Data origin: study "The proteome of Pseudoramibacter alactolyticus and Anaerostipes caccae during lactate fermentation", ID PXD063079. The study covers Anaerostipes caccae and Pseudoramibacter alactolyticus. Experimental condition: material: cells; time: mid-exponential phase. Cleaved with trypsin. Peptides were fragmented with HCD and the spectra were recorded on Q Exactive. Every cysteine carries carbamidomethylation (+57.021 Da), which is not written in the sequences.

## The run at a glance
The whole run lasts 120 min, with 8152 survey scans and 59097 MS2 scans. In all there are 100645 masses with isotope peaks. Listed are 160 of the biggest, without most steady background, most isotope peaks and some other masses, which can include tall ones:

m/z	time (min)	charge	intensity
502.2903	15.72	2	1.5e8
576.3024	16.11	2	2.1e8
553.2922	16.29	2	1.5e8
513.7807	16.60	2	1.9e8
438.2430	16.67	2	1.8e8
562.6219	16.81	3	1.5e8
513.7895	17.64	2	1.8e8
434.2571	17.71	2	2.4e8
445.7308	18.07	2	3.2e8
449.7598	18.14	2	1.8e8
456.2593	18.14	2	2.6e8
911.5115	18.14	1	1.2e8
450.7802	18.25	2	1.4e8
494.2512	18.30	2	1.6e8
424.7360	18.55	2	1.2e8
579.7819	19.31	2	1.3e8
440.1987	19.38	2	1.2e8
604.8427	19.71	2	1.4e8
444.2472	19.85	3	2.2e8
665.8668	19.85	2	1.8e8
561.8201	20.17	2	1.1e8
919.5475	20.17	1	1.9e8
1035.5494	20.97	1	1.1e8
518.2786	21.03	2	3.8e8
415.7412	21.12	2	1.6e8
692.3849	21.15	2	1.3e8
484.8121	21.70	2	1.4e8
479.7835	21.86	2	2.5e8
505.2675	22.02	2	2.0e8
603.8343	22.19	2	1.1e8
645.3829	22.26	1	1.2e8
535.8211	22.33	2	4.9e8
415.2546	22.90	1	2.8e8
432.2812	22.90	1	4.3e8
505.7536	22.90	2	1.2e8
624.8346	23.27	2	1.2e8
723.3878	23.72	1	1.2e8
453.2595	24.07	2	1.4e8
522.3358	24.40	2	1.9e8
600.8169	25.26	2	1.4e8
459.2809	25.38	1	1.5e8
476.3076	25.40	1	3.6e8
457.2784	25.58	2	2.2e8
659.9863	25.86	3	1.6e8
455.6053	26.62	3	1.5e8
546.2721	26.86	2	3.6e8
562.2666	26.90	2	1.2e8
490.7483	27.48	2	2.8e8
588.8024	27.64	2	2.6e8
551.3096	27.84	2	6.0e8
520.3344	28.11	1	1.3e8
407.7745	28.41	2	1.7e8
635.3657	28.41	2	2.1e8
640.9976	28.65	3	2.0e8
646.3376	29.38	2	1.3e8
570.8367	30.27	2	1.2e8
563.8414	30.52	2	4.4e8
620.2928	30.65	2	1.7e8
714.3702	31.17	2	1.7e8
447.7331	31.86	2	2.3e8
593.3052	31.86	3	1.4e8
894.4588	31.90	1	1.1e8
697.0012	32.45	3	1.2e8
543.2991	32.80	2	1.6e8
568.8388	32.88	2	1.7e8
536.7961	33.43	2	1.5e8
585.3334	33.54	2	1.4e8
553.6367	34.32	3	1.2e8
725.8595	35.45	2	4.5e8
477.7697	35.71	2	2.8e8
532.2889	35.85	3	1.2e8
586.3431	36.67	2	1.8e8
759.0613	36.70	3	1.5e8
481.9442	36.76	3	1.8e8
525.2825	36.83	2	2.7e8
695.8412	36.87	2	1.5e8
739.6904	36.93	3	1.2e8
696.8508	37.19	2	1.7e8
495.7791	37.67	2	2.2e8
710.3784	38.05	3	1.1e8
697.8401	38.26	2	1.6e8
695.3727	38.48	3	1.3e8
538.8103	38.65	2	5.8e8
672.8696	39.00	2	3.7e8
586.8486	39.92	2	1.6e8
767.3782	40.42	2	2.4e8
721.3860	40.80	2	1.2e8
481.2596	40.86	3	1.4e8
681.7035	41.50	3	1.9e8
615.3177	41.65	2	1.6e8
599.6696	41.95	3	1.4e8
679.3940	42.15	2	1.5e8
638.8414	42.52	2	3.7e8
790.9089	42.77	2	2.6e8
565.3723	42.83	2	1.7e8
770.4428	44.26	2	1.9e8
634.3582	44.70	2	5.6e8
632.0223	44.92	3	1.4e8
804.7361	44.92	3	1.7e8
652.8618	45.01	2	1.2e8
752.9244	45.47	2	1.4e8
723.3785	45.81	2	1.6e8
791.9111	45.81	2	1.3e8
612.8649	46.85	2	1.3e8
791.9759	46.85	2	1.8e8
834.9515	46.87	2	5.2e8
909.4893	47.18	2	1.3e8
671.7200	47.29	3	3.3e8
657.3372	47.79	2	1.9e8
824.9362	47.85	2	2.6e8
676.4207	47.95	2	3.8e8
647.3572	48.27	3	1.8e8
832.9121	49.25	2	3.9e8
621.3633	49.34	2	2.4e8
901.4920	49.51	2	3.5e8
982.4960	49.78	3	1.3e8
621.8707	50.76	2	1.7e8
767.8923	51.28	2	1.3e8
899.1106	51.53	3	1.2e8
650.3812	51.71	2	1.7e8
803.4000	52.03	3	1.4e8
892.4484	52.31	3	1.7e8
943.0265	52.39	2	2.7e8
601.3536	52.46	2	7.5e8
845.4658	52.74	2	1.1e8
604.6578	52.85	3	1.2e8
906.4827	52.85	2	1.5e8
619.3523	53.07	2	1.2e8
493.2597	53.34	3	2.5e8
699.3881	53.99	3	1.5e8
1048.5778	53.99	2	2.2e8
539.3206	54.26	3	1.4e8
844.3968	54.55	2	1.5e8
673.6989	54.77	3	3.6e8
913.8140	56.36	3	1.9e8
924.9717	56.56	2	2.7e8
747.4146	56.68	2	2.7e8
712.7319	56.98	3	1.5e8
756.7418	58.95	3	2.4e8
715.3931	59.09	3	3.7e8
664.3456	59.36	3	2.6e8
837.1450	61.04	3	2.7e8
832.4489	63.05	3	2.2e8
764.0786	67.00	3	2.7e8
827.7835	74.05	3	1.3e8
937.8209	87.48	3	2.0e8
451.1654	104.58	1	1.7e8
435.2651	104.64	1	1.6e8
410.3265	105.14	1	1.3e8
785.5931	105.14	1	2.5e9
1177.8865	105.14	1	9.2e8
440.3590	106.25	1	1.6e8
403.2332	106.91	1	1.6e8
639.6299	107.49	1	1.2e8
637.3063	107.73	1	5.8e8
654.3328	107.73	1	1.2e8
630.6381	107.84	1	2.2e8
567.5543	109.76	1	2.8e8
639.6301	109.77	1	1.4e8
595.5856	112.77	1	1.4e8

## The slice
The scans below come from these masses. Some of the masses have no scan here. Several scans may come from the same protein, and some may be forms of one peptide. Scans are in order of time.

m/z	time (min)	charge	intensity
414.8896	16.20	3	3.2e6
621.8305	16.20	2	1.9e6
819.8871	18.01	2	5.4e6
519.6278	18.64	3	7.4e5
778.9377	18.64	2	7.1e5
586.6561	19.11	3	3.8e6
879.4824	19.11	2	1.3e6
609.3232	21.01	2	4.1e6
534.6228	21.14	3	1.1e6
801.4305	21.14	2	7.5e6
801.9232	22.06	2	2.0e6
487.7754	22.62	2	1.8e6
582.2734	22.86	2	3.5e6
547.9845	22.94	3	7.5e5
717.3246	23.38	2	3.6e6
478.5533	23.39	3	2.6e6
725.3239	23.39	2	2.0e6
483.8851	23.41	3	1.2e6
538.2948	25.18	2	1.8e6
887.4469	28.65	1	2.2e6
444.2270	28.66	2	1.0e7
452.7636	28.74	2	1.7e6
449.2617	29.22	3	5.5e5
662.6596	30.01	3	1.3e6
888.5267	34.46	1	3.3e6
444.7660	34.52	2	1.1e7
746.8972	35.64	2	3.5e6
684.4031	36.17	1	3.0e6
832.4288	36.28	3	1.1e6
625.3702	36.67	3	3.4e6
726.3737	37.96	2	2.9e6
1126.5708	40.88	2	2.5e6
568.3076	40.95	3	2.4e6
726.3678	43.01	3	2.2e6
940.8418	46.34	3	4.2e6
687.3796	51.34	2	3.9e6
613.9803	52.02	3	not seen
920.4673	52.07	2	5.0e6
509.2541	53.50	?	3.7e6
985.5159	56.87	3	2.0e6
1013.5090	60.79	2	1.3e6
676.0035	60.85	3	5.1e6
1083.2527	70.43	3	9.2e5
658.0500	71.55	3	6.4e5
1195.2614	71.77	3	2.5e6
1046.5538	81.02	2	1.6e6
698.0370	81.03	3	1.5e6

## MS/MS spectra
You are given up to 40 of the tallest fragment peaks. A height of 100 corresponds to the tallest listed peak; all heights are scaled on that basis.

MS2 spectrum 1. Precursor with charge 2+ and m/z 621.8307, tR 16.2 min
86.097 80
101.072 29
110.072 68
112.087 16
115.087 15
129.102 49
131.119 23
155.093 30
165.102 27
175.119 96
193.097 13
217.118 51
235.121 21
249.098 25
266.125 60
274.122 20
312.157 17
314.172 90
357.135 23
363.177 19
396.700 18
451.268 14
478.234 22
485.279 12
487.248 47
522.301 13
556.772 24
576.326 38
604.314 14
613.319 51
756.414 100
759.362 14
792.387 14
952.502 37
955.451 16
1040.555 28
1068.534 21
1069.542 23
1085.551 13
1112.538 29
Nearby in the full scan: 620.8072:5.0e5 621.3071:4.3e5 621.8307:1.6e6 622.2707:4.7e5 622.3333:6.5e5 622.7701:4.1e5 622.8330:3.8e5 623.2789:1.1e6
Peaks accounted for:
756.414: y6
175.119: y1
86.097: L/I immonium
110.072: H immonium
613.319: precursor-NH3^2
487.248: b4
952.502: y8-NH3
1112.538: y9-NH3
556.772: y9-NH3^2
1069.542: b9 13C
478.234: b8^2
235.121: internal PH
1068.534: b9
274.122: b2
396.700: b7^2
112.087: R-NH3 immonium
955.451: b8
451.268: y3
792.387: b7
522.301: y4
485.279: y8^2
Putative peptide: ICGRPHAYLR
Chance of being right: 0.99

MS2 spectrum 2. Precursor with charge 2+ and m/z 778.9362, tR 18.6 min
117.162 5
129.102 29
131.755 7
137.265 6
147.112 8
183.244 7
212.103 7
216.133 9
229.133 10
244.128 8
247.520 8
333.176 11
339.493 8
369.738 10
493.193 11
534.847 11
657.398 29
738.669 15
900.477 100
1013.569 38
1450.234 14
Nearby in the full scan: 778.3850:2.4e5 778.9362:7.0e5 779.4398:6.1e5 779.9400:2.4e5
Peaks accounted for:
900.477: y8
1013.569: y9
657.398: b6
129.102: y1-H2O
333.176: y3
216.133: internal SK
147.112: y1
Putative peptide: ITNSKLPTQIQGEK
Chance of being right: 0.90

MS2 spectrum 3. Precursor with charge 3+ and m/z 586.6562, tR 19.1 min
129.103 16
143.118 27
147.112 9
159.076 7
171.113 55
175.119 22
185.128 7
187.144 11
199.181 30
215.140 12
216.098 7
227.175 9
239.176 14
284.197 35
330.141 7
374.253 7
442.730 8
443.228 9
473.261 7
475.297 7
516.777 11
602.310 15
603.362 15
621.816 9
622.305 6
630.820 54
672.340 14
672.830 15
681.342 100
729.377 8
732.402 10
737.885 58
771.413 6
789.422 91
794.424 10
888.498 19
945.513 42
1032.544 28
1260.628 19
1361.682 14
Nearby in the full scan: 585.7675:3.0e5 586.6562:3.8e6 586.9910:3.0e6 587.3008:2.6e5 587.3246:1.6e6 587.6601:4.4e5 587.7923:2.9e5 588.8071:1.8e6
Peaks accounted for:
681.342: y14^2
789.422: y7
737.885: y15^2
171.113: b2
630.820: y13^2
945.513: y9
284.197: b3
199.181: internal II-CO
1032.544: y10
143.118: a2
175.119: y1
1260.628: y13
888.498: y8
672.830: y14-NH3^2
603.362: y5
602.310: y12^2
1361.682: y14
672.340: y14-H2O^2
215.140: internal IT
516.777: y10^2
187.144: internal IT-CO
794.424: y16^2
732.402: y6
227.175: internal II
621.816: y13-H2O^2
729.377: y15-NH3^2
330.141: internal TGGN
475.297: y4
159.076: internal TG
185.128: internal AI
374.253: y3
473.261: y9^2
216.098: internal TGG
771.413: y7-H2O
622.305: y13-NH3^2
Putative peptide: VAIITGGNSGVGEQTAKR
Chance of being right: 0.99

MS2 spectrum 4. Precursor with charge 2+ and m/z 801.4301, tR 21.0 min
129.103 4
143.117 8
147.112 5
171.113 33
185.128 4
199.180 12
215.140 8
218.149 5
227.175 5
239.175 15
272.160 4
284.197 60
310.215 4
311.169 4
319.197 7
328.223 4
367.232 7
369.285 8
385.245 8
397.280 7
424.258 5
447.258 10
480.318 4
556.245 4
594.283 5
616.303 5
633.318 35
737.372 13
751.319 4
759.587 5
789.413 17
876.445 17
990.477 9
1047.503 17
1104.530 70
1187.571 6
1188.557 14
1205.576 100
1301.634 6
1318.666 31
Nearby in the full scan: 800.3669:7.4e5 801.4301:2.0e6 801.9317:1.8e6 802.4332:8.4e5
Compared with scan 3, the neutral mass is about 156.10 Da lighter. The peaks in common include that scan's b2 and b3. Shifted by that mass: scan 3's y3 to 218.149 (y2 here), y4 to 319.197 (y3 here), y5 to 447.258 (y4 here), y7 to 633.318 (y6 here), y9 to 789.413 (y8 here).
Peaks accounted for:
1205.576: y13
1104.530: y12
284.197: b3
633.318: y6
171.113: b2
1318.666: y14
789.413: y8
1047.503: y11
876.445: y9
1188.557: y13-NH3
199.180: internal II-CO
447.258: y4
990.477: y10
385.245: internal IITG
369.285: a4
143.117: a2
215.140: internal IT
397.280: b4
319.197: y3
1301.634: y14-NH3
1187.571: y13-H2O
594.283: y13-H2O^2
616.303: y6-NH3
218.149: y2
147.112: y1
227.175: internal II
272.160: internal ITG
129.103: y1-H2O
480.318: b5-H2O
328.223: internal IIT
185.128: internal AI
310.215: internal IIT-H2O
Putative peptide: VAIITGGNSGVGEQTAK
Chance of being right: 0.99

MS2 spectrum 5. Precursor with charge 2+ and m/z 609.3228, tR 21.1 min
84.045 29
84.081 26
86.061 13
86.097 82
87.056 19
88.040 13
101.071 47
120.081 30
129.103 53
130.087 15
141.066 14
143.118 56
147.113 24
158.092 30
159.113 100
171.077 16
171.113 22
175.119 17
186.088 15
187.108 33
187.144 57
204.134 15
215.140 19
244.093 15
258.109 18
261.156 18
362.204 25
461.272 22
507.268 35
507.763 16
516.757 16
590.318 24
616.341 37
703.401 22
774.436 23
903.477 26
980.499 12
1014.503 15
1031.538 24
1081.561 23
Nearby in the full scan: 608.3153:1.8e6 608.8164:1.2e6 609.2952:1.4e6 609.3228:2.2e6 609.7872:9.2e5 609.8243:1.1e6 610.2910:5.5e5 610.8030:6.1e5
Peaks accounted for:
159.113: a2
86.097: L/I immonium
129.103: y1-H2O
101.071: Q immonium
507.268: y9-H2O^2
187.108: b2
84.045: E-H2O immonium
903.477: y8
84.081: K-NH3 immonium
362.204: y3
590.318: y5
147.113: y1
1031.538: y9
774.436: y7
703.401: y6
461.272: y4
87.056: N immonium
261.156: y2
258.109: internal QE
507.763: y9-NH3^2
1014.503: y9-NH3
130.087: y1-NH3
Putative peptide: SVQEALEVTNK
Chance of being right: 0.99

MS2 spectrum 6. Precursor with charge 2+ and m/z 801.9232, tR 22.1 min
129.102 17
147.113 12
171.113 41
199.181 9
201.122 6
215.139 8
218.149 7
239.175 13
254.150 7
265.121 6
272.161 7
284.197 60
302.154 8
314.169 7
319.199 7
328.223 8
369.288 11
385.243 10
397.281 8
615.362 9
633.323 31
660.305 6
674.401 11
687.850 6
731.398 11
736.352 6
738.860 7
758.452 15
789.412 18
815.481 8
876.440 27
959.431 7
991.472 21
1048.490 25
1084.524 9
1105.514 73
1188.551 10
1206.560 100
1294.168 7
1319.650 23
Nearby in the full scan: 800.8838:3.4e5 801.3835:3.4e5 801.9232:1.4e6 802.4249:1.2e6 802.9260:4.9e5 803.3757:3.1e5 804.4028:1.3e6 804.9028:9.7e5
Compared with scan 4, this peptide measures about 0.99 Da heavier. Shared peaks include that scan's b3, b4, y1, y2, y3, y6, y8 and y9. Moved by the same mass: scan 4's y10 to 991.472, y11 to 1048.490, y12 to 1105.514, y13 to 1206.560, y14 to 1319.650.
Peaks accounted for:
1206.560: y13
1105.514: y12
284.197: b3
171.113: b2
633.323: y6
876.440: y9
1048.490: y11
1319.650: y14
991.472: y10
789.412: y8
129.102: y1-H2O
147.113: y1
369.288: a4
385.243: internal IITG
1188.551: y13-H2O
397.281: b4
215.139: internal IT
328.223: internal IIT
319.199: y3
254.150: internal ITG-H2O
272.161: internal ITG
218.149: y2
201.122: y2-NH3
Putative peptide: VAIITGGN[Deamidated]SGVGEQTAK
Chance of being right: 0.99

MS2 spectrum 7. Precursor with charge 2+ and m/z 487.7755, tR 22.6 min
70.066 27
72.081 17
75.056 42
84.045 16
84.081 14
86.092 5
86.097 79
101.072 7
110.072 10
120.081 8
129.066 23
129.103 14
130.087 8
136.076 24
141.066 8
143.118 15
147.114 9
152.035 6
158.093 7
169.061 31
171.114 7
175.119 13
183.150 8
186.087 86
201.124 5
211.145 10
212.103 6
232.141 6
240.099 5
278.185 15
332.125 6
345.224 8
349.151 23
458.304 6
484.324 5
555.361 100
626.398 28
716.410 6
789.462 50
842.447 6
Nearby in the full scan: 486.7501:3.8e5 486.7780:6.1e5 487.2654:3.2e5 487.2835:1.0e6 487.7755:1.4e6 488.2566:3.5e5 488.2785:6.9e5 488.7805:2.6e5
Peaks accounted for:
555.361: y5
186.087: b2
86.097: L/I immonium
789.462: y7
169.061: b2-NH3
626.398: y6
70.066: P immonium
136.076: Y immonium
349.151: b3
84.045: Q-NH3 immonium
143.118: internal IG-CO
278.185: y5^2
175.119: y1
211.145: internal PI
183.150: internal PI-CO
345.224: y3
158.093: a2
101.072: Q immonium
171.114: internal IG
332.125: b3-NH3
232.141: y2
458.304: y4
Putative peptide: GQYAPIIGR
Chance of being right: 0.99

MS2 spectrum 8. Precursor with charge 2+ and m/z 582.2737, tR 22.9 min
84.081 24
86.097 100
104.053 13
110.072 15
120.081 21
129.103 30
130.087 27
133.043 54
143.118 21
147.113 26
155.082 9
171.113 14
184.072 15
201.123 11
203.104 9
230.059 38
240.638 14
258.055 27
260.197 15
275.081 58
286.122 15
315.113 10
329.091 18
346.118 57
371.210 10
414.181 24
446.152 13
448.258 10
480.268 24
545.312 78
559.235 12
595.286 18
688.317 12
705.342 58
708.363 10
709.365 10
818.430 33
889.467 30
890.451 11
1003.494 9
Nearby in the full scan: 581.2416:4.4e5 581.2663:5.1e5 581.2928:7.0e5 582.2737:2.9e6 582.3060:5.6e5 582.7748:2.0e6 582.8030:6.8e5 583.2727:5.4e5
Peaks accounted for:
86.097: L/I immonium
545.312: y5
275.081: b2
705.342: y6
346.118: b3
133.043: a1
818.430: y7
889.467: y8
129.103: y1-H2O
130.087: y1-NH3
258.055: b2-NH3
147.113: y1
84.081: K-NH3 immonium
329.091: b3-NH3
260.197: y2
286.122: internal PGM
104.053: M immonium
446.152: internal CPGM
688.317: y6-NH3
448.258: y4
315.113: internal CPG
155.082: internal PG
Putative peptide: CNAICPGMIK
Chance of being right: 0.99

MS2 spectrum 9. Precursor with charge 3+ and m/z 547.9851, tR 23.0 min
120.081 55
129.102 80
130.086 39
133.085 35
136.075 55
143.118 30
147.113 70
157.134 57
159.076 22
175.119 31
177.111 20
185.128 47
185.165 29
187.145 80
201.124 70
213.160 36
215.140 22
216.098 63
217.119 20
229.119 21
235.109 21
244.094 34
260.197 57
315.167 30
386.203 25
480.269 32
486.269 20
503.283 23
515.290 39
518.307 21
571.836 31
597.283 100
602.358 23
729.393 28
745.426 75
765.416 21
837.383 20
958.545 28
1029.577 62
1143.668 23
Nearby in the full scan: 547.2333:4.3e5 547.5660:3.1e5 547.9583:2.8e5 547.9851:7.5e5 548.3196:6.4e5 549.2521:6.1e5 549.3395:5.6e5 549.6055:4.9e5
Peaks accounted for:
129.102: y1-H2O
745.426: y7
147.113: y1
1029.577: y10
157.134: a2
260.197: y2
185.128: b2
130.086: y1-NH3
515.290: y10^2
571.836: y11^2
315.167: internal SQV
958.545: y9
386.203: internal ASQV
503.283: y4
Putative peptide: IASQVIANVGGKENIK selected as M+1
Chance of being right: 0.99

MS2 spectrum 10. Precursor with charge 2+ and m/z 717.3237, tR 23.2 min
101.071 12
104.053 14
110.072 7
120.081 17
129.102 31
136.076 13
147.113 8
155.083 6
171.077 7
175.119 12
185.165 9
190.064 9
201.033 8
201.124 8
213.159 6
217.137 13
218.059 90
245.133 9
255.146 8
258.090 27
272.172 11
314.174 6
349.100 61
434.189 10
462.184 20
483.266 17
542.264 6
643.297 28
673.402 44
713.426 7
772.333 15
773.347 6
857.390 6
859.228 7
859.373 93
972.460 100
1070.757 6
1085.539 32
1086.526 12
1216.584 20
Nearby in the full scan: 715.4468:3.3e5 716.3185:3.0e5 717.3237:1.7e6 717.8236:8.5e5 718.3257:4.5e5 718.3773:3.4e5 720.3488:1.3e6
Peaks accounted for:
972.460: y8
859.373: y7
218.059: b2
349.100: b3
1085.539: y9
643.297: y5
258.090: internal CP
1216.584: y10
462.184: b4
483.266: y4
772.333: y6
104.053: M immonium
217.137: internal MI-CO
175.119: y1
272.172: y2
434.189: a4
245.133: internal MI
190.064: a2
201.124: internal IS
255.146: y2-NH3
Putative peptide: GCMIISECPNPR
Chance of being right: 0.99

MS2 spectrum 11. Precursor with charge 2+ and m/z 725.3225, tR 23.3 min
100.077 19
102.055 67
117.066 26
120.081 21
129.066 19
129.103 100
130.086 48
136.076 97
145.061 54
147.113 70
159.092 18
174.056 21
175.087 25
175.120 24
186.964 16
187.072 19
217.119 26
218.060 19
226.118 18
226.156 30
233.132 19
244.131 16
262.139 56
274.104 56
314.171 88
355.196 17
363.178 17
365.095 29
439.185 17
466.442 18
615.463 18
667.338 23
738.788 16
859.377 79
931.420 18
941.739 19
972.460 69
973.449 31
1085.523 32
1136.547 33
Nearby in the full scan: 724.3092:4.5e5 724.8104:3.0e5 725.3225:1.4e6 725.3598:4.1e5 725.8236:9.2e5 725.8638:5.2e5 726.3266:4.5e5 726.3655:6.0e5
Compared with scan 10, the neutral mass is about 16.00 Da heavier. Shared peaks include scan 10's b2, y1, y7 and y8. Moved by the same mass: scan 10's b3 to 365.095.
Peaks accounted for:
859.377: y7
972.460: y8
102.055: E immonium
365.095: b3
175.120: y1
218.060: b2
Putative peptide: GCM[Oxidation]IISECPNPR
Chance of being right: 0.90

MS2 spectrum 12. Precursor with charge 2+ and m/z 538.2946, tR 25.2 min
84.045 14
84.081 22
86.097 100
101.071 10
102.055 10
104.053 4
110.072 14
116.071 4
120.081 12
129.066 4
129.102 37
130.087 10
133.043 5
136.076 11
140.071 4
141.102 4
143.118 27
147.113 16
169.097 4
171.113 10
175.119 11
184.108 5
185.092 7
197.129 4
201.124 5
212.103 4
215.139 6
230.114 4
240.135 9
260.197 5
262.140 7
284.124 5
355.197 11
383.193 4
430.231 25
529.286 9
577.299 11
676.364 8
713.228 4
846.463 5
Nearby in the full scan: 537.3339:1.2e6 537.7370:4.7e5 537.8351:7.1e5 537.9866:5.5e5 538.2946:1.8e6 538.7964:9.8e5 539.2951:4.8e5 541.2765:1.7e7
Peaks accounted for:
86.097: L/I immonium
129.102: y1-H2O
143.118: internal GI-CO
430.231: y4
84.081: K-NH3 immonium
147.113: y1
84.045: Q-NH3 immonium
120.081: F immonium
577.299: y5
130.087: y1-NH3
101.071: a1
171.113: internal GI
529.286: precursor-H2O^2
676.364: y6
262.140: y2
284.124: internal PAD
212.103: b2-H2O
169.097: internal PA
141.102: internal PA-CO
383.193: b4-NH3
230.114: b2
Putative peptide: QTGIVFPADK
Chance of being right: 0.99

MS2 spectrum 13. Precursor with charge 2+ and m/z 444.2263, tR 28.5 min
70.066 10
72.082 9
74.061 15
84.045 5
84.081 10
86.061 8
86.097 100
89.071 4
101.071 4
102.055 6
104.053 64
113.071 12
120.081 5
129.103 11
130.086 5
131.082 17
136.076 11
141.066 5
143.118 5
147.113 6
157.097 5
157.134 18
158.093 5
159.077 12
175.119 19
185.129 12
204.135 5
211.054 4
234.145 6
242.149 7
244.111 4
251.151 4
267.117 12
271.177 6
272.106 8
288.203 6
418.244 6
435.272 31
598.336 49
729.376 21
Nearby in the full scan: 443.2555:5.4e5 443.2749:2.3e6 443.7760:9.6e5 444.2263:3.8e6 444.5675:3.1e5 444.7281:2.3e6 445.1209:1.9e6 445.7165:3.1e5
Peaks accounted for:
86.097: L/I immonium
104.053: M immonium
598.336: y4
435.272: y3
729.376: y5
175.119: y1
131.082: a2
74.061: T immonium
159.077: b2
136.076: Y immonium
272.106: b3-H2O
271.177: y2-NH3
288.203: y2
418.244: y3-NH3
120.081: F immonium
158.093: y1-NH3
141.066: b2-H2O
Putative peptide: GTMYFIR
Chance of being right: 0.99

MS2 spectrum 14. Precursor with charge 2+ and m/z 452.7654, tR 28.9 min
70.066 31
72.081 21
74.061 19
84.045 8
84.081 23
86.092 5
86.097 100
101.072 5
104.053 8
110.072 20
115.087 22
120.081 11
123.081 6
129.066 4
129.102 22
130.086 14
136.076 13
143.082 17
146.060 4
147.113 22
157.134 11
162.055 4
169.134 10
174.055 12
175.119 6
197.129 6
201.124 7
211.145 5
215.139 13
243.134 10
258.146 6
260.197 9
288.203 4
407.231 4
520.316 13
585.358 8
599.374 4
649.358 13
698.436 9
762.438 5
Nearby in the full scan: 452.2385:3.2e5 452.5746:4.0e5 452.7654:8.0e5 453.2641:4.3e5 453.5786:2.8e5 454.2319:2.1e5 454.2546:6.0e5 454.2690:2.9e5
Peaks accounted for:
86.097: L/I immonium
84.081: K-NH3 immonium
147.113: y1
129.102: y1-H2O
115.087: a2
143.082: b2
130.086: y1-NH3
520.316: y4
649.358: y5
215.139: internal LE-CO
243.134: internal LE
260.197: y2
104.053: M immonium
84.045: E-H2O immonium
585.358: y5-CH4SO
762.438: y6
407.231: y3
Putative peptide: AALEIM[Oxidation]LK
Chance of being right: 0.99

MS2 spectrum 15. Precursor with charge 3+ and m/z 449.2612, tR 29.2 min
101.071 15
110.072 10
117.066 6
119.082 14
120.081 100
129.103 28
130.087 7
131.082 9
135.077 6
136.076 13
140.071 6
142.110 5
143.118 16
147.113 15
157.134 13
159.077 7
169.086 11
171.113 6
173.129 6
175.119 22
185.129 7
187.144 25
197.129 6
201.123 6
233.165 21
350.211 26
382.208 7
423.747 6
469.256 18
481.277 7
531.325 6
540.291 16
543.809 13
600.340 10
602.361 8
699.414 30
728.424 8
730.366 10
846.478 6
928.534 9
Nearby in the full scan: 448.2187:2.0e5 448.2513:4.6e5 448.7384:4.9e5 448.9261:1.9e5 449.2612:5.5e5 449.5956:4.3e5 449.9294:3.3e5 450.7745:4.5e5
Peaks accounted for:
120.081: F immonium
699.414: y6
350.211: y6^2
175.119: y1
143.118: internal GI-CO
101.071: a1
600.340: y11-NH3^2
131.082: internal TG-CO
928.534: y8-NH3
602.361: y5
481.277: b5-H2O
382.208: b4-H2O
159.077: internal TG
171.113: internal GI
846.478: y7
423.747: y7^2
531.325: y4
Putative peptide: QTGIVFPADKIR selected as M+1
Chance of being right: 0.90

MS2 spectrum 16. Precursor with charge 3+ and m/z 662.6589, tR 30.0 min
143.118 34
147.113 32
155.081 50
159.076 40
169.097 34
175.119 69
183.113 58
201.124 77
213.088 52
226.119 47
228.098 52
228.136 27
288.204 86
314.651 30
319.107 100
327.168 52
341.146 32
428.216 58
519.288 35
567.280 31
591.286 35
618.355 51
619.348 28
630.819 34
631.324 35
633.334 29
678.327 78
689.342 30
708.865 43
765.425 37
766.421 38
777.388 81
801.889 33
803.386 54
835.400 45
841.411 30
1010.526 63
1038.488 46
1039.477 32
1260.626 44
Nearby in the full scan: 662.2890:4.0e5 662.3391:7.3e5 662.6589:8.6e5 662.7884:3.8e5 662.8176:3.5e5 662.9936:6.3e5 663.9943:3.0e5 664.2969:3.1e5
Peaks accounted for:
201.124: a2
1010.526: y9
618.355: y5
1260.626: y11
708.865: y13^2
765.425: y6
631.324: y11^2 13C
519.288: y4
630.819: y11^2
801.889: y15^2
341.146: internal GPGE
147.113: y1
567.280: y16^3
841.411: y16-H2O^2
Putative peptide: EVGPGEGVSYGSTFVTDRK selected as M+1
Chance of being right: 0.90

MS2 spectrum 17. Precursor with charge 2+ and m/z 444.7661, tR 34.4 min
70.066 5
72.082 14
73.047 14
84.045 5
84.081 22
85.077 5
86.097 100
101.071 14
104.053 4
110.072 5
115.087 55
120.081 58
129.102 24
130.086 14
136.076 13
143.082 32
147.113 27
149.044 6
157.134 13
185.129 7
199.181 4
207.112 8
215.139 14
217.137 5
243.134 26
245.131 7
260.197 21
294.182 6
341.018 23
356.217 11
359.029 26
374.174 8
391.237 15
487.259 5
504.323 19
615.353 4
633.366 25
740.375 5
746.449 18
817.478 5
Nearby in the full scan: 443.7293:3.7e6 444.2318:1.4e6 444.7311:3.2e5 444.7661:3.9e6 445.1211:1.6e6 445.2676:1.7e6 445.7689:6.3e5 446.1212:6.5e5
Compared with scan 14, this peptide measures about 16.00 Da lighter. Recurring here: scan 14's b2, y1 and y2. Shifted by that mass: that scan's y3 to 391.237, y4 to 504.323, y5 to 633.366, y6 to 746.449.
Peaks accounted for:
86.097: L/I immonium
115.087: a2
143.082: b2
147.113: y1
243.134: internal LE
633.366: y5
129.102: y1-H2O
84.081: K-NH3 immonium
260.197: y2
504.323: y4
746.449: y6
391.237: y3
215.139: internal LE-CO
130.086: y1-NH3
157.134: internal AL-CO
356.217: internal LEI
374.174: internal EIM
245.131: internal IM
185.129: internal AL
487.259: internal LEIM
84.045: E-H2O immonium
217.137: internal IM-CO
615.353: y5-H2O
104.053: M immonium
Putative peptide: AALEIMLK
Chance of being right: 0.99

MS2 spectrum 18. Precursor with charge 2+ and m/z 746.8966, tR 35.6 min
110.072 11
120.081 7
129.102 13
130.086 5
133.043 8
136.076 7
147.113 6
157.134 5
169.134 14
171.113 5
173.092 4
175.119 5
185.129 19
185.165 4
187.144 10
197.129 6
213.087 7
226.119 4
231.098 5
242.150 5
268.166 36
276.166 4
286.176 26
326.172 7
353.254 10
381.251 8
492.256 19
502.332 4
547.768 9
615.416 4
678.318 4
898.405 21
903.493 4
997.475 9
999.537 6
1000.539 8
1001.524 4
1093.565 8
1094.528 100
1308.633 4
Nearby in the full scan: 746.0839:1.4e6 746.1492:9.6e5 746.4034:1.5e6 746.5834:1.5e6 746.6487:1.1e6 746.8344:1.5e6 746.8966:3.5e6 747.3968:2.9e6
Peaks accounted for:
1094.528: y10
268.166: b3-H2O
286.176: b3
898.405: y8
185.129: b2
492.256: y4
169.134: internal PV-CO
997.475: y9
547.768: y10^2
381.251: b4-H2O
136.076: Y immonium
197.129: internal PV
175.119: y1
157.134: a2
173.092: internal AT
1001.524: b10
678.318: y6
Putative peptide: IATIPVGYADGYPR
Chance of being right: 0.99

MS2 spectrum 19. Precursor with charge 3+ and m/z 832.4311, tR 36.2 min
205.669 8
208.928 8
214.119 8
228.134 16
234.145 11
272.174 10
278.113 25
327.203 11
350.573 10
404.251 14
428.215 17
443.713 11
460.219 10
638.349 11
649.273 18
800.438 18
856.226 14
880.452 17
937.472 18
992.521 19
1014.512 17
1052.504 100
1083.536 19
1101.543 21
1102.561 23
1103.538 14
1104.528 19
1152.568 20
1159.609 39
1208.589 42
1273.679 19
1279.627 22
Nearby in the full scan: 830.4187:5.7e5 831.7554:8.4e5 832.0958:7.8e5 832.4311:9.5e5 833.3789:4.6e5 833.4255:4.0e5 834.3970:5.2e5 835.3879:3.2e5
Peaks accounted for:
1052.504: y12
1208.589: y14
1279.627: y15
1101.543: b11
1083.536: b11-H2O
937.472: y11
428.215: internal VNVD
1014.512: b10
880.452: y10
228.134: internal AGV
404.251: y4
638.349: y6
327.203: internal IVN
234.145: y2
214.119: internal VN
Putative peptide: NKSGSIVNVDSIAGVN[Deamidated]GGGGAAYVASK selected as M+2
Chance of being right: 0.90

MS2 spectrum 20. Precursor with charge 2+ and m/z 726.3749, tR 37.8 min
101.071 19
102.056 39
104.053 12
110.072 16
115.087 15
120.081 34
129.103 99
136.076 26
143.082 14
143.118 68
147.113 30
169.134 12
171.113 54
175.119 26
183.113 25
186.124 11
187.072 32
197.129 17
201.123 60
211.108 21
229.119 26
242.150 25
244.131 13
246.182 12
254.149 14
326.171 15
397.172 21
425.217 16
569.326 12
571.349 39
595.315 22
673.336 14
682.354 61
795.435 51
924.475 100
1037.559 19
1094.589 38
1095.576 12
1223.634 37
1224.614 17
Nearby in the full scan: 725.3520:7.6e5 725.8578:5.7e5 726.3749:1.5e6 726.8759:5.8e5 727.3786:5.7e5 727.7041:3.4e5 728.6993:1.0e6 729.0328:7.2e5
Peaks accounted for:
924.475: y8
143.118: internal GI-CO
682.354: y6
201.123: a2
171.113: internal GI
795.435: y7
102.056: a1
1094.589: y10
1223.634: y11
187.072: internal EG
229.119: b2
175.119: y1
136.076: Y immonium
595.315: y5
211.108: b2-H2O
397.172: b4-H2O
1037.559: y9
425.217: y3
Putative peptide: EVEGIELSAVYSR
Chance of being right: 0.99

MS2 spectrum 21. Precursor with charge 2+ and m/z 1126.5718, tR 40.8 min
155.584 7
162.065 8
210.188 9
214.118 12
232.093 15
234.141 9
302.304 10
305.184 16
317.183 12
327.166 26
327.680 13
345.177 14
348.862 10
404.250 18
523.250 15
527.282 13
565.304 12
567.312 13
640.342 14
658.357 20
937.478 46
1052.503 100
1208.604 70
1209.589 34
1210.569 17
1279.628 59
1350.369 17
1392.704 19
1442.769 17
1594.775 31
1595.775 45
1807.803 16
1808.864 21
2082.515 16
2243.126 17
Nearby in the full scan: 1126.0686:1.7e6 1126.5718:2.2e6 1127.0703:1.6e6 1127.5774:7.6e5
Peaks accounted for:
1052.503: y12
1208.604: y14
1279.628: y15
937.478: y11
1595.775: b19-H2O
1594.775: y18
327.166: b4-H2O
1392.704: y16
404.250: y4
305.184: y3
232.093: b3
345.177: b4
567.312: y5
214.118: internal VN
317.183: a4
234.141: y2
Putative peptide: SGSIVNVDSIAGVN[Deamidated]GGGGAAYVASK selected as M+1
Chance of being right: 0.90

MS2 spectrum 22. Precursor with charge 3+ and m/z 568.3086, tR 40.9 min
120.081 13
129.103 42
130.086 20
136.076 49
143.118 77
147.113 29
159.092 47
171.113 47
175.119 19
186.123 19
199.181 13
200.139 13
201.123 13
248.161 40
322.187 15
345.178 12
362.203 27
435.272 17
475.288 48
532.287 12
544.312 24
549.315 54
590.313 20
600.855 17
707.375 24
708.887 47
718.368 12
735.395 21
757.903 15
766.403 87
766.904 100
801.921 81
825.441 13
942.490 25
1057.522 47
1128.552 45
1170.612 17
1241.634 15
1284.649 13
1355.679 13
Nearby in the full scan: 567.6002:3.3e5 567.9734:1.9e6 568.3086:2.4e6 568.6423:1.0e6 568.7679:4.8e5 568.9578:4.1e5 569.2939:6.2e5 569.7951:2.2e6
Peaks accounted for:
766.904: y13^2 13C
766.403: y13^2
801.921: y14^2
143.118: a2
475.288: y4
708.887: y12^2
171.113: b2
129.103: y1-H2O
248.161: y2
147.113: y1
362.203: y3
544.312: y9^2
130.086: y1-NH3
590.313: y5
600.855: y10^2
345.178: y3-NH3
Putative peptide: VADSEIDRIIDINTK selected as M+1
Chance of being right: 0.99

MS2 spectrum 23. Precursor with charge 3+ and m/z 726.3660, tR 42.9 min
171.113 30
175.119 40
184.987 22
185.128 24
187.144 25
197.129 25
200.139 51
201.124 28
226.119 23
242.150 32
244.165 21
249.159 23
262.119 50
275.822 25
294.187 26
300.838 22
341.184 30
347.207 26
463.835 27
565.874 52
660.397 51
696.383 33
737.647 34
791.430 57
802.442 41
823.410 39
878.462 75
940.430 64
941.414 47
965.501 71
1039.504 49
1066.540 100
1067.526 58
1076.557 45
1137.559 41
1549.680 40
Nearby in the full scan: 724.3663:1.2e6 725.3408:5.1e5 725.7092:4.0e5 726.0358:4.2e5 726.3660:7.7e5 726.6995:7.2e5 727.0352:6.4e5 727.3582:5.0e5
Peaks accounted for:
1066.540: y10
878.462: y8
965.501: y9
940.430: b9
791.430: y7
660.397: y6
1039.504: b10
242.150: internal AAV
Putative peptide: FKTFGCGAAVATSSMATELVK selected as M+1
Chance of being right: 0.90

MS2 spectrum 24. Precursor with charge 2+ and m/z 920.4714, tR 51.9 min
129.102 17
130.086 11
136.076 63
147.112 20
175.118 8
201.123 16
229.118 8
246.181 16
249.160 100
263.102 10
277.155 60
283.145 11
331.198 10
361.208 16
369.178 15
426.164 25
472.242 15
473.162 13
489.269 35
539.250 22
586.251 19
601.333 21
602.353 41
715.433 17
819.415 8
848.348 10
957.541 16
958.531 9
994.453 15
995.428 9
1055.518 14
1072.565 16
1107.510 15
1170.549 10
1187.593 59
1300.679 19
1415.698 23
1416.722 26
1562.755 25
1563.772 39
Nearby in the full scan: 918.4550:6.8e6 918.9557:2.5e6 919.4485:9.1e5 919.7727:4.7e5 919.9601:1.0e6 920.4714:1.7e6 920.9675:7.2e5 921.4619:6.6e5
Peaks accounted for:
249.160: a2
136.076: Y immonium
277.155: b2
1187.593: y10
602.353: y5
489.269: y4
1562.755: y13
426.164: internal YFD
1415.698: y12
539.250: b4
147.112: y1
1300.679: y11
715.433: y6
129.102: y1-H2O
246.181: y2
1072.565: y9
957.541: y8
361.208: y3
201.123: internal DI-CO
472.242: y4-NH3
473.162: internal DDNQ
130.086: y1-NH3
263.102: internal FD
1170.549: y10-NH3
229.118: internal DI
Putative peptide: IYFDIDDNQIIQDVK selected as M+1
Chance of being right: 0.99

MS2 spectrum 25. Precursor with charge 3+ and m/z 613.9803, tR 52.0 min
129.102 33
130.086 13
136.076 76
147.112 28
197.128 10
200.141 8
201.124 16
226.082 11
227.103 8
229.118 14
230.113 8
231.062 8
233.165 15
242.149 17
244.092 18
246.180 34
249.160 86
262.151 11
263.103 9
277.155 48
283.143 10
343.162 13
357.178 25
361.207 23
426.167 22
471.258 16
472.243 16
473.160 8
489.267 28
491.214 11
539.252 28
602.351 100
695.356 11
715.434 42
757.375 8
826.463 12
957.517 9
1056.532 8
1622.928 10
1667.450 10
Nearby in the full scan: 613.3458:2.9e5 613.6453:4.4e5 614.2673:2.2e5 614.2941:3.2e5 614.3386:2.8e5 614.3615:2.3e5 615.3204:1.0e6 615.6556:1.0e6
Peaks accounted for:
602.351: y5
249.160: a2
136.076: Y immonium
277.155: b2
715.434: y6
246.180: y2
129.102: y1-H2O
489.267: y4
147.112: y1
539.252: b4
357.178: internal IQD
361.207: y3
426.167: internal YFD
244.092: internal QD
242.149: internal QI
471.258: y4-H2O
472.243: y4-NH3
201.124: internal DI-CO
229.118: internal DI
130.086: y1-NH3
343.162: internal QDV
826.463: y7-NH3
491.214: internal FDID
263.103: internal FD
473.160: internal DDNQ
231.062: internal DD
Putative peptide: IYFDIDDNQIIQDVK selected as M+1
Chance of being right: 0.99

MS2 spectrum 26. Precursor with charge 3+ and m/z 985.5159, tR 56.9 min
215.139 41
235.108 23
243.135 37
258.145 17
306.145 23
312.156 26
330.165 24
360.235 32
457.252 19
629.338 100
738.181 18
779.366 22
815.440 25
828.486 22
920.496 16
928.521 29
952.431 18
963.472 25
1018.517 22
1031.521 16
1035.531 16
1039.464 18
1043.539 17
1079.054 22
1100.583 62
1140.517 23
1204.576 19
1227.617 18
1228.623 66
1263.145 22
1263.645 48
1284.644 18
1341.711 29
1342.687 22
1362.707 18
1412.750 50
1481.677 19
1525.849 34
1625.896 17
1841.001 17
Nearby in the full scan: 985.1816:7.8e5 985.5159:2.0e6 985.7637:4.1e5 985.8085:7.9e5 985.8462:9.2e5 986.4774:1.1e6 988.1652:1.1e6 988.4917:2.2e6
Peaks accounted for:
629.338: y6
1228.623: y12
1100.583: y11
1412.750: y14
1263.645: y26^2 13C
215.139: a2
243.135: b2
1525.849: y15
360.235: y3
1341.711: y13
928.521: y9
312.156: b3-H2O
815.440: y8
330.165: b3
1263.145: y26^2
457.252: y4-H2O
1227.617: y25^2
1043.539: y10
258.145: internal SVA
920.496: y19^2
Putative peptide: LESVAADIEADGGTVLALQGDISVPGDGKR selected as M+1
Chance of being right: 0.99

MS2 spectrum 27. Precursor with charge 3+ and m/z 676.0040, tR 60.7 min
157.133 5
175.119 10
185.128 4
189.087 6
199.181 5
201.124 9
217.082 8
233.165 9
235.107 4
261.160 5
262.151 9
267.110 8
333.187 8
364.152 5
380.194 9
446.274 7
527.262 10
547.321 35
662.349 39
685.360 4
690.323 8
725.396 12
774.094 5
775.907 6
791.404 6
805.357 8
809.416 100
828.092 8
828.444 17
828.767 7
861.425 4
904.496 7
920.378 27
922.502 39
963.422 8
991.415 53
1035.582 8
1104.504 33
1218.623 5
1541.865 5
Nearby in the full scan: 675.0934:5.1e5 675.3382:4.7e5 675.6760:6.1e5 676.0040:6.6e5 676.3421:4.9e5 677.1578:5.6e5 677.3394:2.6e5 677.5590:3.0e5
Peaks accounted for:
809.416: y7
991.415: b8
662.349: y6
922.502: y8
547.321: y5
1104.504: b9
920.378: b7
175.119: y1
527.262: b4
380.194: b3
262.151: y2
233.165: internal LF-CO
333.187: y3
690.323: b5
805.357: b6
963.422: a8
267.110: b2
217.082: internal DT
1035.582: y9
446.274: y4
904.496: y8-H2O
189.087: internal DT-CO
791.404: y7-H2O
364.152: internal FDT
261.160: internal LF
157.133: internal AL-CO
185.128: internal AL
Putative peptide: HELFYDDALIFDTLASR
Chance of being right: 0.99

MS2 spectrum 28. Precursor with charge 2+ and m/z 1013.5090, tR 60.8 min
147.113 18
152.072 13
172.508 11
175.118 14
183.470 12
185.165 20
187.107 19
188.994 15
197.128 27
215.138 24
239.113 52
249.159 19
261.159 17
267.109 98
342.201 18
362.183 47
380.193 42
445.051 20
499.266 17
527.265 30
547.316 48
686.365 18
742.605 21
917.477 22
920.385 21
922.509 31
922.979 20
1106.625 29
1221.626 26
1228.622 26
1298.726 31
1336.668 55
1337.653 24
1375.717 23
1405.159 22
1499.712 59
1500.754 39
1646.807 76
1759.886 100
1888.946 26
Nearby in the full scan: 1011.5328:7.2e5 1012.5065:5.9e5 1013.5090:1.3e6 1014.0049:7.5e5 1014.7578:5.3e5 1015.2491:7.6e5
Same neutral mass as scan 27, at another charge and at about the same time. Shared peaks include scan 27's b2, b3, b4, b7, y1, y5 and y8.
Peaks accounted for:
1759.886: y15
267.109: b2
1646.807: y14
1499.712: y13
1336.668: y12
239.113: a2
547.316: y5
362.183: b3-H2O
380.193: b3
922.509: y8
527.265: b4
1106.625: y10
197.128: internal TL-H2O
1221.626: y11
1888.946: y16
215.138: internal TL
920.385: b7
261.159: internal LF
499.266: a4
175.118: y1
Putative peptide: HELFYDDALIFDTLASR
Chance of being right: 0.90

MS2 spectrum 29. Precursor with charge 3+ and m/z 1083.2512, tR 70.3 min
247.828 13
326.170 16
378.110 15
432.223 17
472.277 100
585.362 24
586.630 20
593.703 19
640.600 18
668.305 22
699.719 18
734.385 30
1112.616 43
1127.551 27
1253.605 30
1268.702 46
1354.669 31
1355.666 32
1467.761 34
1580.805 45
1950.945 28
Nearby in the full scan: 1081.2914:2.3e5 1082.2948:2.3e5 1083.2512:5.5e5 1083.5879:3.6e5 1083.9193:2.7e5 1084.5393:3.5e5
Peaks accounted for:
472.277: y4
1268.702: y12
1580.805: b15
1112.616: y10
1467.761: b14
1355.666: b13 13C
1354.669: b13
734.385: b14^2
585.362: y5
326.170: internal PID
Putative peptide: IVEAAAEHFGTLDILVNNAGVLDEGLLPIDK selected as M+1
Chance of being right: 0.55

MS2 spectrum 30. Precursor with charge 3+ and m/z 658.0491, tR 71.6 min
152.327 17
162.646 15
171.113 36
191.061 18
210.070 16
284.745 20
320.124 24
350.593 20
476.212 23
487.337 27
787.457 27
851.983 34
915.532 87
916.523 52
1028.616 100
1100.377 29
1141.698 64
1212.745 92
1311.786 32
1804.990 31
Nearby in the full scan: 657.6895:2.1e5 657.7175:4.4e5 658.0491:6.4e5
Peaks accounted for:
1028.616: y9
1212.745: y11
915.532: y8
1141.698: y10
171.113: b2
487.337: y4
320.124: internal DGF
Putative peptide: IGVDGFAVAIIEEGIALRK selected as M+1
Chance of being right: 0.90

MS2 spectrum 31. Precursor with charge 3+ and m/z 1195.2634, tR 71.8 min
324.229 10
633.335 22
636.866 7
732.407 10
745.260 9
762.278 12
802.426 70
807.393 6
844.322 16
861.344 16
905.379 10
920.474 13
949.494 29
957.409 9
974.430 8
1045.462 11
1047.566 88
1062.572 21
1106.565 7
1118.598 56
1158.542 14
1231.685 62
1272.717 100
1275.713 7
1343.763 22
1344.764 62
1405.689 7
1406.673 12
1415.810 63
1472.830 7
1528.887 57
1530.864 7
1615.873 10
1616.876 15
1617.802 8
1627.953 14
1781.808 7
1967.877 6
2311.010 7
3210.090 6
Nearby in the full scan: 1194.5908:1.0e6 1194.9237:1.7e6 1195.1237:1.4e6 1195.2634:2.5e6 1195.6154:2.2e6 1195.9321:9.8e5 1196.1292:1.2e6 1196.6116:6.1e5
Peaks accounted for:
1272.717: y11
802.426: y7
1344.764: y12 13C
949.494: y8
1343.763: y12
1062.572: y9
1616.876: y15 13C
920.474: b8
1406.673: b12
1615.873: y15
324.229: internal PIL
1106.565: b9
2311.010: b20
1781.808: b15
636.866: y11^2
1967.877: b16
807.393: b7
Putative peptide: DKTGLEYLWQGN[Deamidated]PDYWSGQAPILFPICGSLR selected as M+1
Chance of being right: 0.50
Could also be: DKTGLEYLWQGNPDYWSGQAPILFPICGSLR selected as M+2 - 0.25; DKTGLEYLWQ[Deamidated]GNPDYWSGQAPILFPICGSLR selected as M+1 - 0.15
A deamidated peptide is hard to tell from a heavier isotope of the unmodified one.

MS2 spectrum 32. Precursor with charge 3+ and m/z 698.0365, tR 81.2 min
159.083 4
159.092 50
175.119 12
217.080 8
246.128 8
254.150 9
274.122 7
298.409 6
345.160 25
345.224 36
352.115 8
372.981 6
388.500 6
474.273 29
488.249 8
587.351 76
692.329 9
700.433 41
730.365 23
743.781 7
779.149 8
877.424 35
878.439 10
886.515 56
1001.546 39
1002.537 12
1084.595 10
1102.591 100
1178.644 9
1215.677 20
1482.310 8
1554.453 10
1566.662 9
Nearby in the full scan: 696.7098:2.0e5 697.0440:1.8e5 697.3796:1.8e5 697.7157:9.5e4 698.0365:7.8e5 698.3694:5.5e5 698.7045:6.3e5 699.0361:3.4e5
Peaks accounted for:
1102.591: y9
587.351: y5
886.515: y7
159.092: W immonium
700.433: y6
1001.546: y8
345.224: y3
877.424: b8
474.273: y4
345.160: b3
730.365: b7
1215.677: y10
175.119: y1
217.080: internal TD
246.128: internal CI-CO
274.122: internal CI
Putative peptide: LACIGTNFITDWLLEGIR
Chance of being right: 0.99

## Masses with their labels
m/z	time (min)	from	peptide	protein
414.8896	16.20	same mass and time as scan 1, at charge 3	ICGRPHAYLR	rpsZ
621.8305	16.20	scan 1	ICGRPHAYLR	rpsZ
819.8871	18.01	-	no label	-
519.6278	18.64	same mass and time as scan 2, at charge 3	ITNSKLPTQIQGEK	Oxidoreductase, NAD-binding domain protein (B0M947)
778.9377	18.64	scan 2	ITNSKLPTQIQGEK	Oxidoreductase, NAD-binding domain protein (B0M947)
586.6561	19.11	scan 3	VAIITGGNSGVGEQTAKR	Oxidoreductase, short chain dehydrogenase/reductase family protein (B0MBV8)
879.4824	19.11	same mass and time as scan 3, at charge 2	VAIITGGNSGVGEQTAKR	Oxidoreductase, short chain dehydrogenase/reductase family protein (B0MBV8)
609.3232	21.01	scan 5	SVQEALEVTNK	nifU
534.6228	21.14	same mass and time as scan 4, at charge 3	VAIITGGNSGVGEQTAK	Oxidoreductase, short chain dehydrogenase/reductase family protein (B0MBV8)
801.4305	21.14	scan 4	VAIITGGNSGVGEQTAK	Oxidoreductase, short chain dehydrogenase/reductase family protein (B0MBV8)
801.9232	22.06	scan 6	VAIITGGN[Deamidated]SGVGEQTAK	Oxidoreductase, short chain dehydrogenase/reductase family protein (B0MBV8)
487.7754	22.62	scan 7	GQYAPIIGR	alr
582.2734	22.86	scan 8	CNAICPGMIK	Oxidoreductase, short chain dehydrogenase/reductase family protein (B0MBV8)
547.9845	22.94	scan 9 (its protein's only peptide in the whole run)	IASQVIANVGGKENIK selected as M+1	protein-N(pi)-phosphohistidine--sucrose phosphotransferase (B0MAC1) (rests on one peptide)
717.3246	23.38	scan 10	GCMIISECPNPR	Oxidoreductase, NAD-binding domain protein (B0M947)
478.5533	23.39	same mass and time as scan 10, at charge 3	GCMIISECPNPR	Oxidoreductase, NAD-binding domain protein (B0M947)
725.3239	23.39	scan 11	GCM[Oxidation]IISECPNPR	Oxidoreductase, NAD-binding domain protein (B0M947)
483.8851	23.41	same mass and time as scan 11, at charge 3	GCM[Oxidation]IISECPNPR	Oxidoreductase, NAD-binding domain protein (B0M947)
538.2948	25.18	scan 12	QTGIVFPADK	Oxidoreductase, NAD-binding domain protein (B0M947)
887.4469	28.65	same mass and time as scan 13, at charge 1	GTMYFIR	Oxidoreductase, short chain dehydrogenase/reductase family protein (B0MBV8)
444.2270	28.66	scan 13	GTMYFIR	Oxidoreductase, short chain dehydrogenase/reductase family protein (B0MBV8)
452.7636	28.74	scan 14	AALEIM[Oxidation]LK	Oxidoreductase, short chain dehydrogenase/reductase family protein (B0MBV8)
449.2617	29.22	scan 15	QTGIVFPADKIR selected as M+1	Oxidoreductase, NAD-binding domain protein (B0M947)
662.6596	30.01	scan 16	EVGPGEGVSYGSTFVTDRK selected as M+1	alr
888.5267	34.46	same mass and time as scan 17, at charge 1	AALEIMLK	Oxidoreductase, short chain dehydrogenase/reductase family protein (B0MBV8)
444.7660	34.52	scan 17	AALEIMLK	Oxidoreductase, short chain dehydrogenase/reductase family protein (B0MBV8)
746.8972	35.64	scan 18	IATIPVGYADGYPR	alr
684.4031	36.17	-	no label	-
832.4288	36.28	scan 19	NKSGSIVNVDSIAGVN[Deamidated]GGGGAAYVASK selected as M+2	Oxidoreductase, short chain dehydrogenase/reductase family protein (B0MBV8)
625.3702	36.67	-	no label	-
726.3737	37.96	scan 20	EVEGIELSAVYSR	Oxidoreductase, NAD-binding domain protein (B0M947)
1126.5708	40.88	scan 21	SGSIVNVDSIAGVN[Deamidated]GGGGAAYVASK selected as M+1	Oxidoreductase, short chain dehydrogenase/reductase family protein (B0MBV8)
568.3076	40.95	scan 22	VADSEIDRIIDINTK selected as M+1	Oxidoreductase, short chain dehydrogenase/reductase family protein (B0MBV8)
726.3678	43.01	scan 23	FKTFGCGAAVATSSMATELVK selected as M+1	nifU
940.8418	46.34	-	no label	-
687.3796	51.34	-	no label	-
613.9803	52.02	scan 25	IYFDIDDNQIIQDVK selected as M+1	nifU
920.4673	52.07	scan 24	IYFDIDDNQIIQDVK selected as M+1	nifU
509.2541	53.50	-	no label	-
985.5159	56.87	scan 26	LESVAADIEADGGTVLALQGDISVPGDGKR selected as M+1	Oxidoreductase, short chain dehydrogenase/reductase family protein (B0MBV8)
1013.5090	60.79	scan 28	HELFYDDALIFDTLASR	Aldose 1-epimerase (B0MJK8)
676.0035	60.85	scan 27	HELFYDDALIFDTLASR	Aldose 1-epimerase (B0MJK8)
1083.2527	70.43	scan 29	IVEAAAEHFGTLDILVNNAGVLDEGLLPIDK selected as M+1 (uncertain)	Oxidoreductase, short chain dehydrogenase/reductase family protein (B0MBV8), if the peptide is right
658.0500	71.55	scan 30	IGVDGFAVAIIEEGIALRK selected as M+1	alr
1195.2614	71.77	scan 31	DKTGLEYLWQGN[Deamidated]PDYWSGQAPILFPICGSLR selected as M+1 (uncertain)	Aldose 1-epimerase (B0MJK8)
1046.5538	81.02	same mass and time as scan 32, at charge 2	LACIGTNFITDWLLEGIR	Oxidoreductase, NAD-binding domain protein (B0M947)
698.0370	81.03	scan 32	LACIGTNFITDWLLEGIR	Oxidoreductase, NAD-binding domain protein (B0M947)

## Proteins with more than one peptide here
- Scans 2, 10, 11, 12, 15, 20 and 32: 6 peptides of Oxidoreductase, NAD-binding domain protein (ANACAC_00074, B0M947, Anaerostipes caccae). These scans cover residues 4-34, 231-256 and 316-327 of its 329 residues.
- Scans 3, 4, 6, 8, 13, 14, 17, 19, 21, 22 and 26: 9 peptides of Oxidoreductase, short chain dehydrogenase/reductase family protein (ANACAC_00898, B0MBV8, Anaerostipes caccae). These scans cover residues 30-47, 65-94, 126-182 and 203-212 of its 276 residues. Scan 29 may belong here too.
- Scans 5, 23, 24 and 25: 3 peptides of Fe-S iron-sulfur cluster assembly protein, NifU family (nifU, B0MA18, Anaerostipes caccae). These scans cover residues 39-74 and 77-87 of its 145 residues.
- Scans 7, 16, 18 and 30: 4 peptides of Alanine racemase (alr, B0MCI5, Anaerostipes caccae). These scans cover residues 56-74, 258-276, 279-292 and 304-312 of its 388 residues.
- Scans 27, 28 and 31: 2 peptides of Aldose 1-epimerase (ANACAC_03820, B0MJK8, Anaerostipes caccae). These scans cover residues 53-83 and 226-242 of its 319 residues.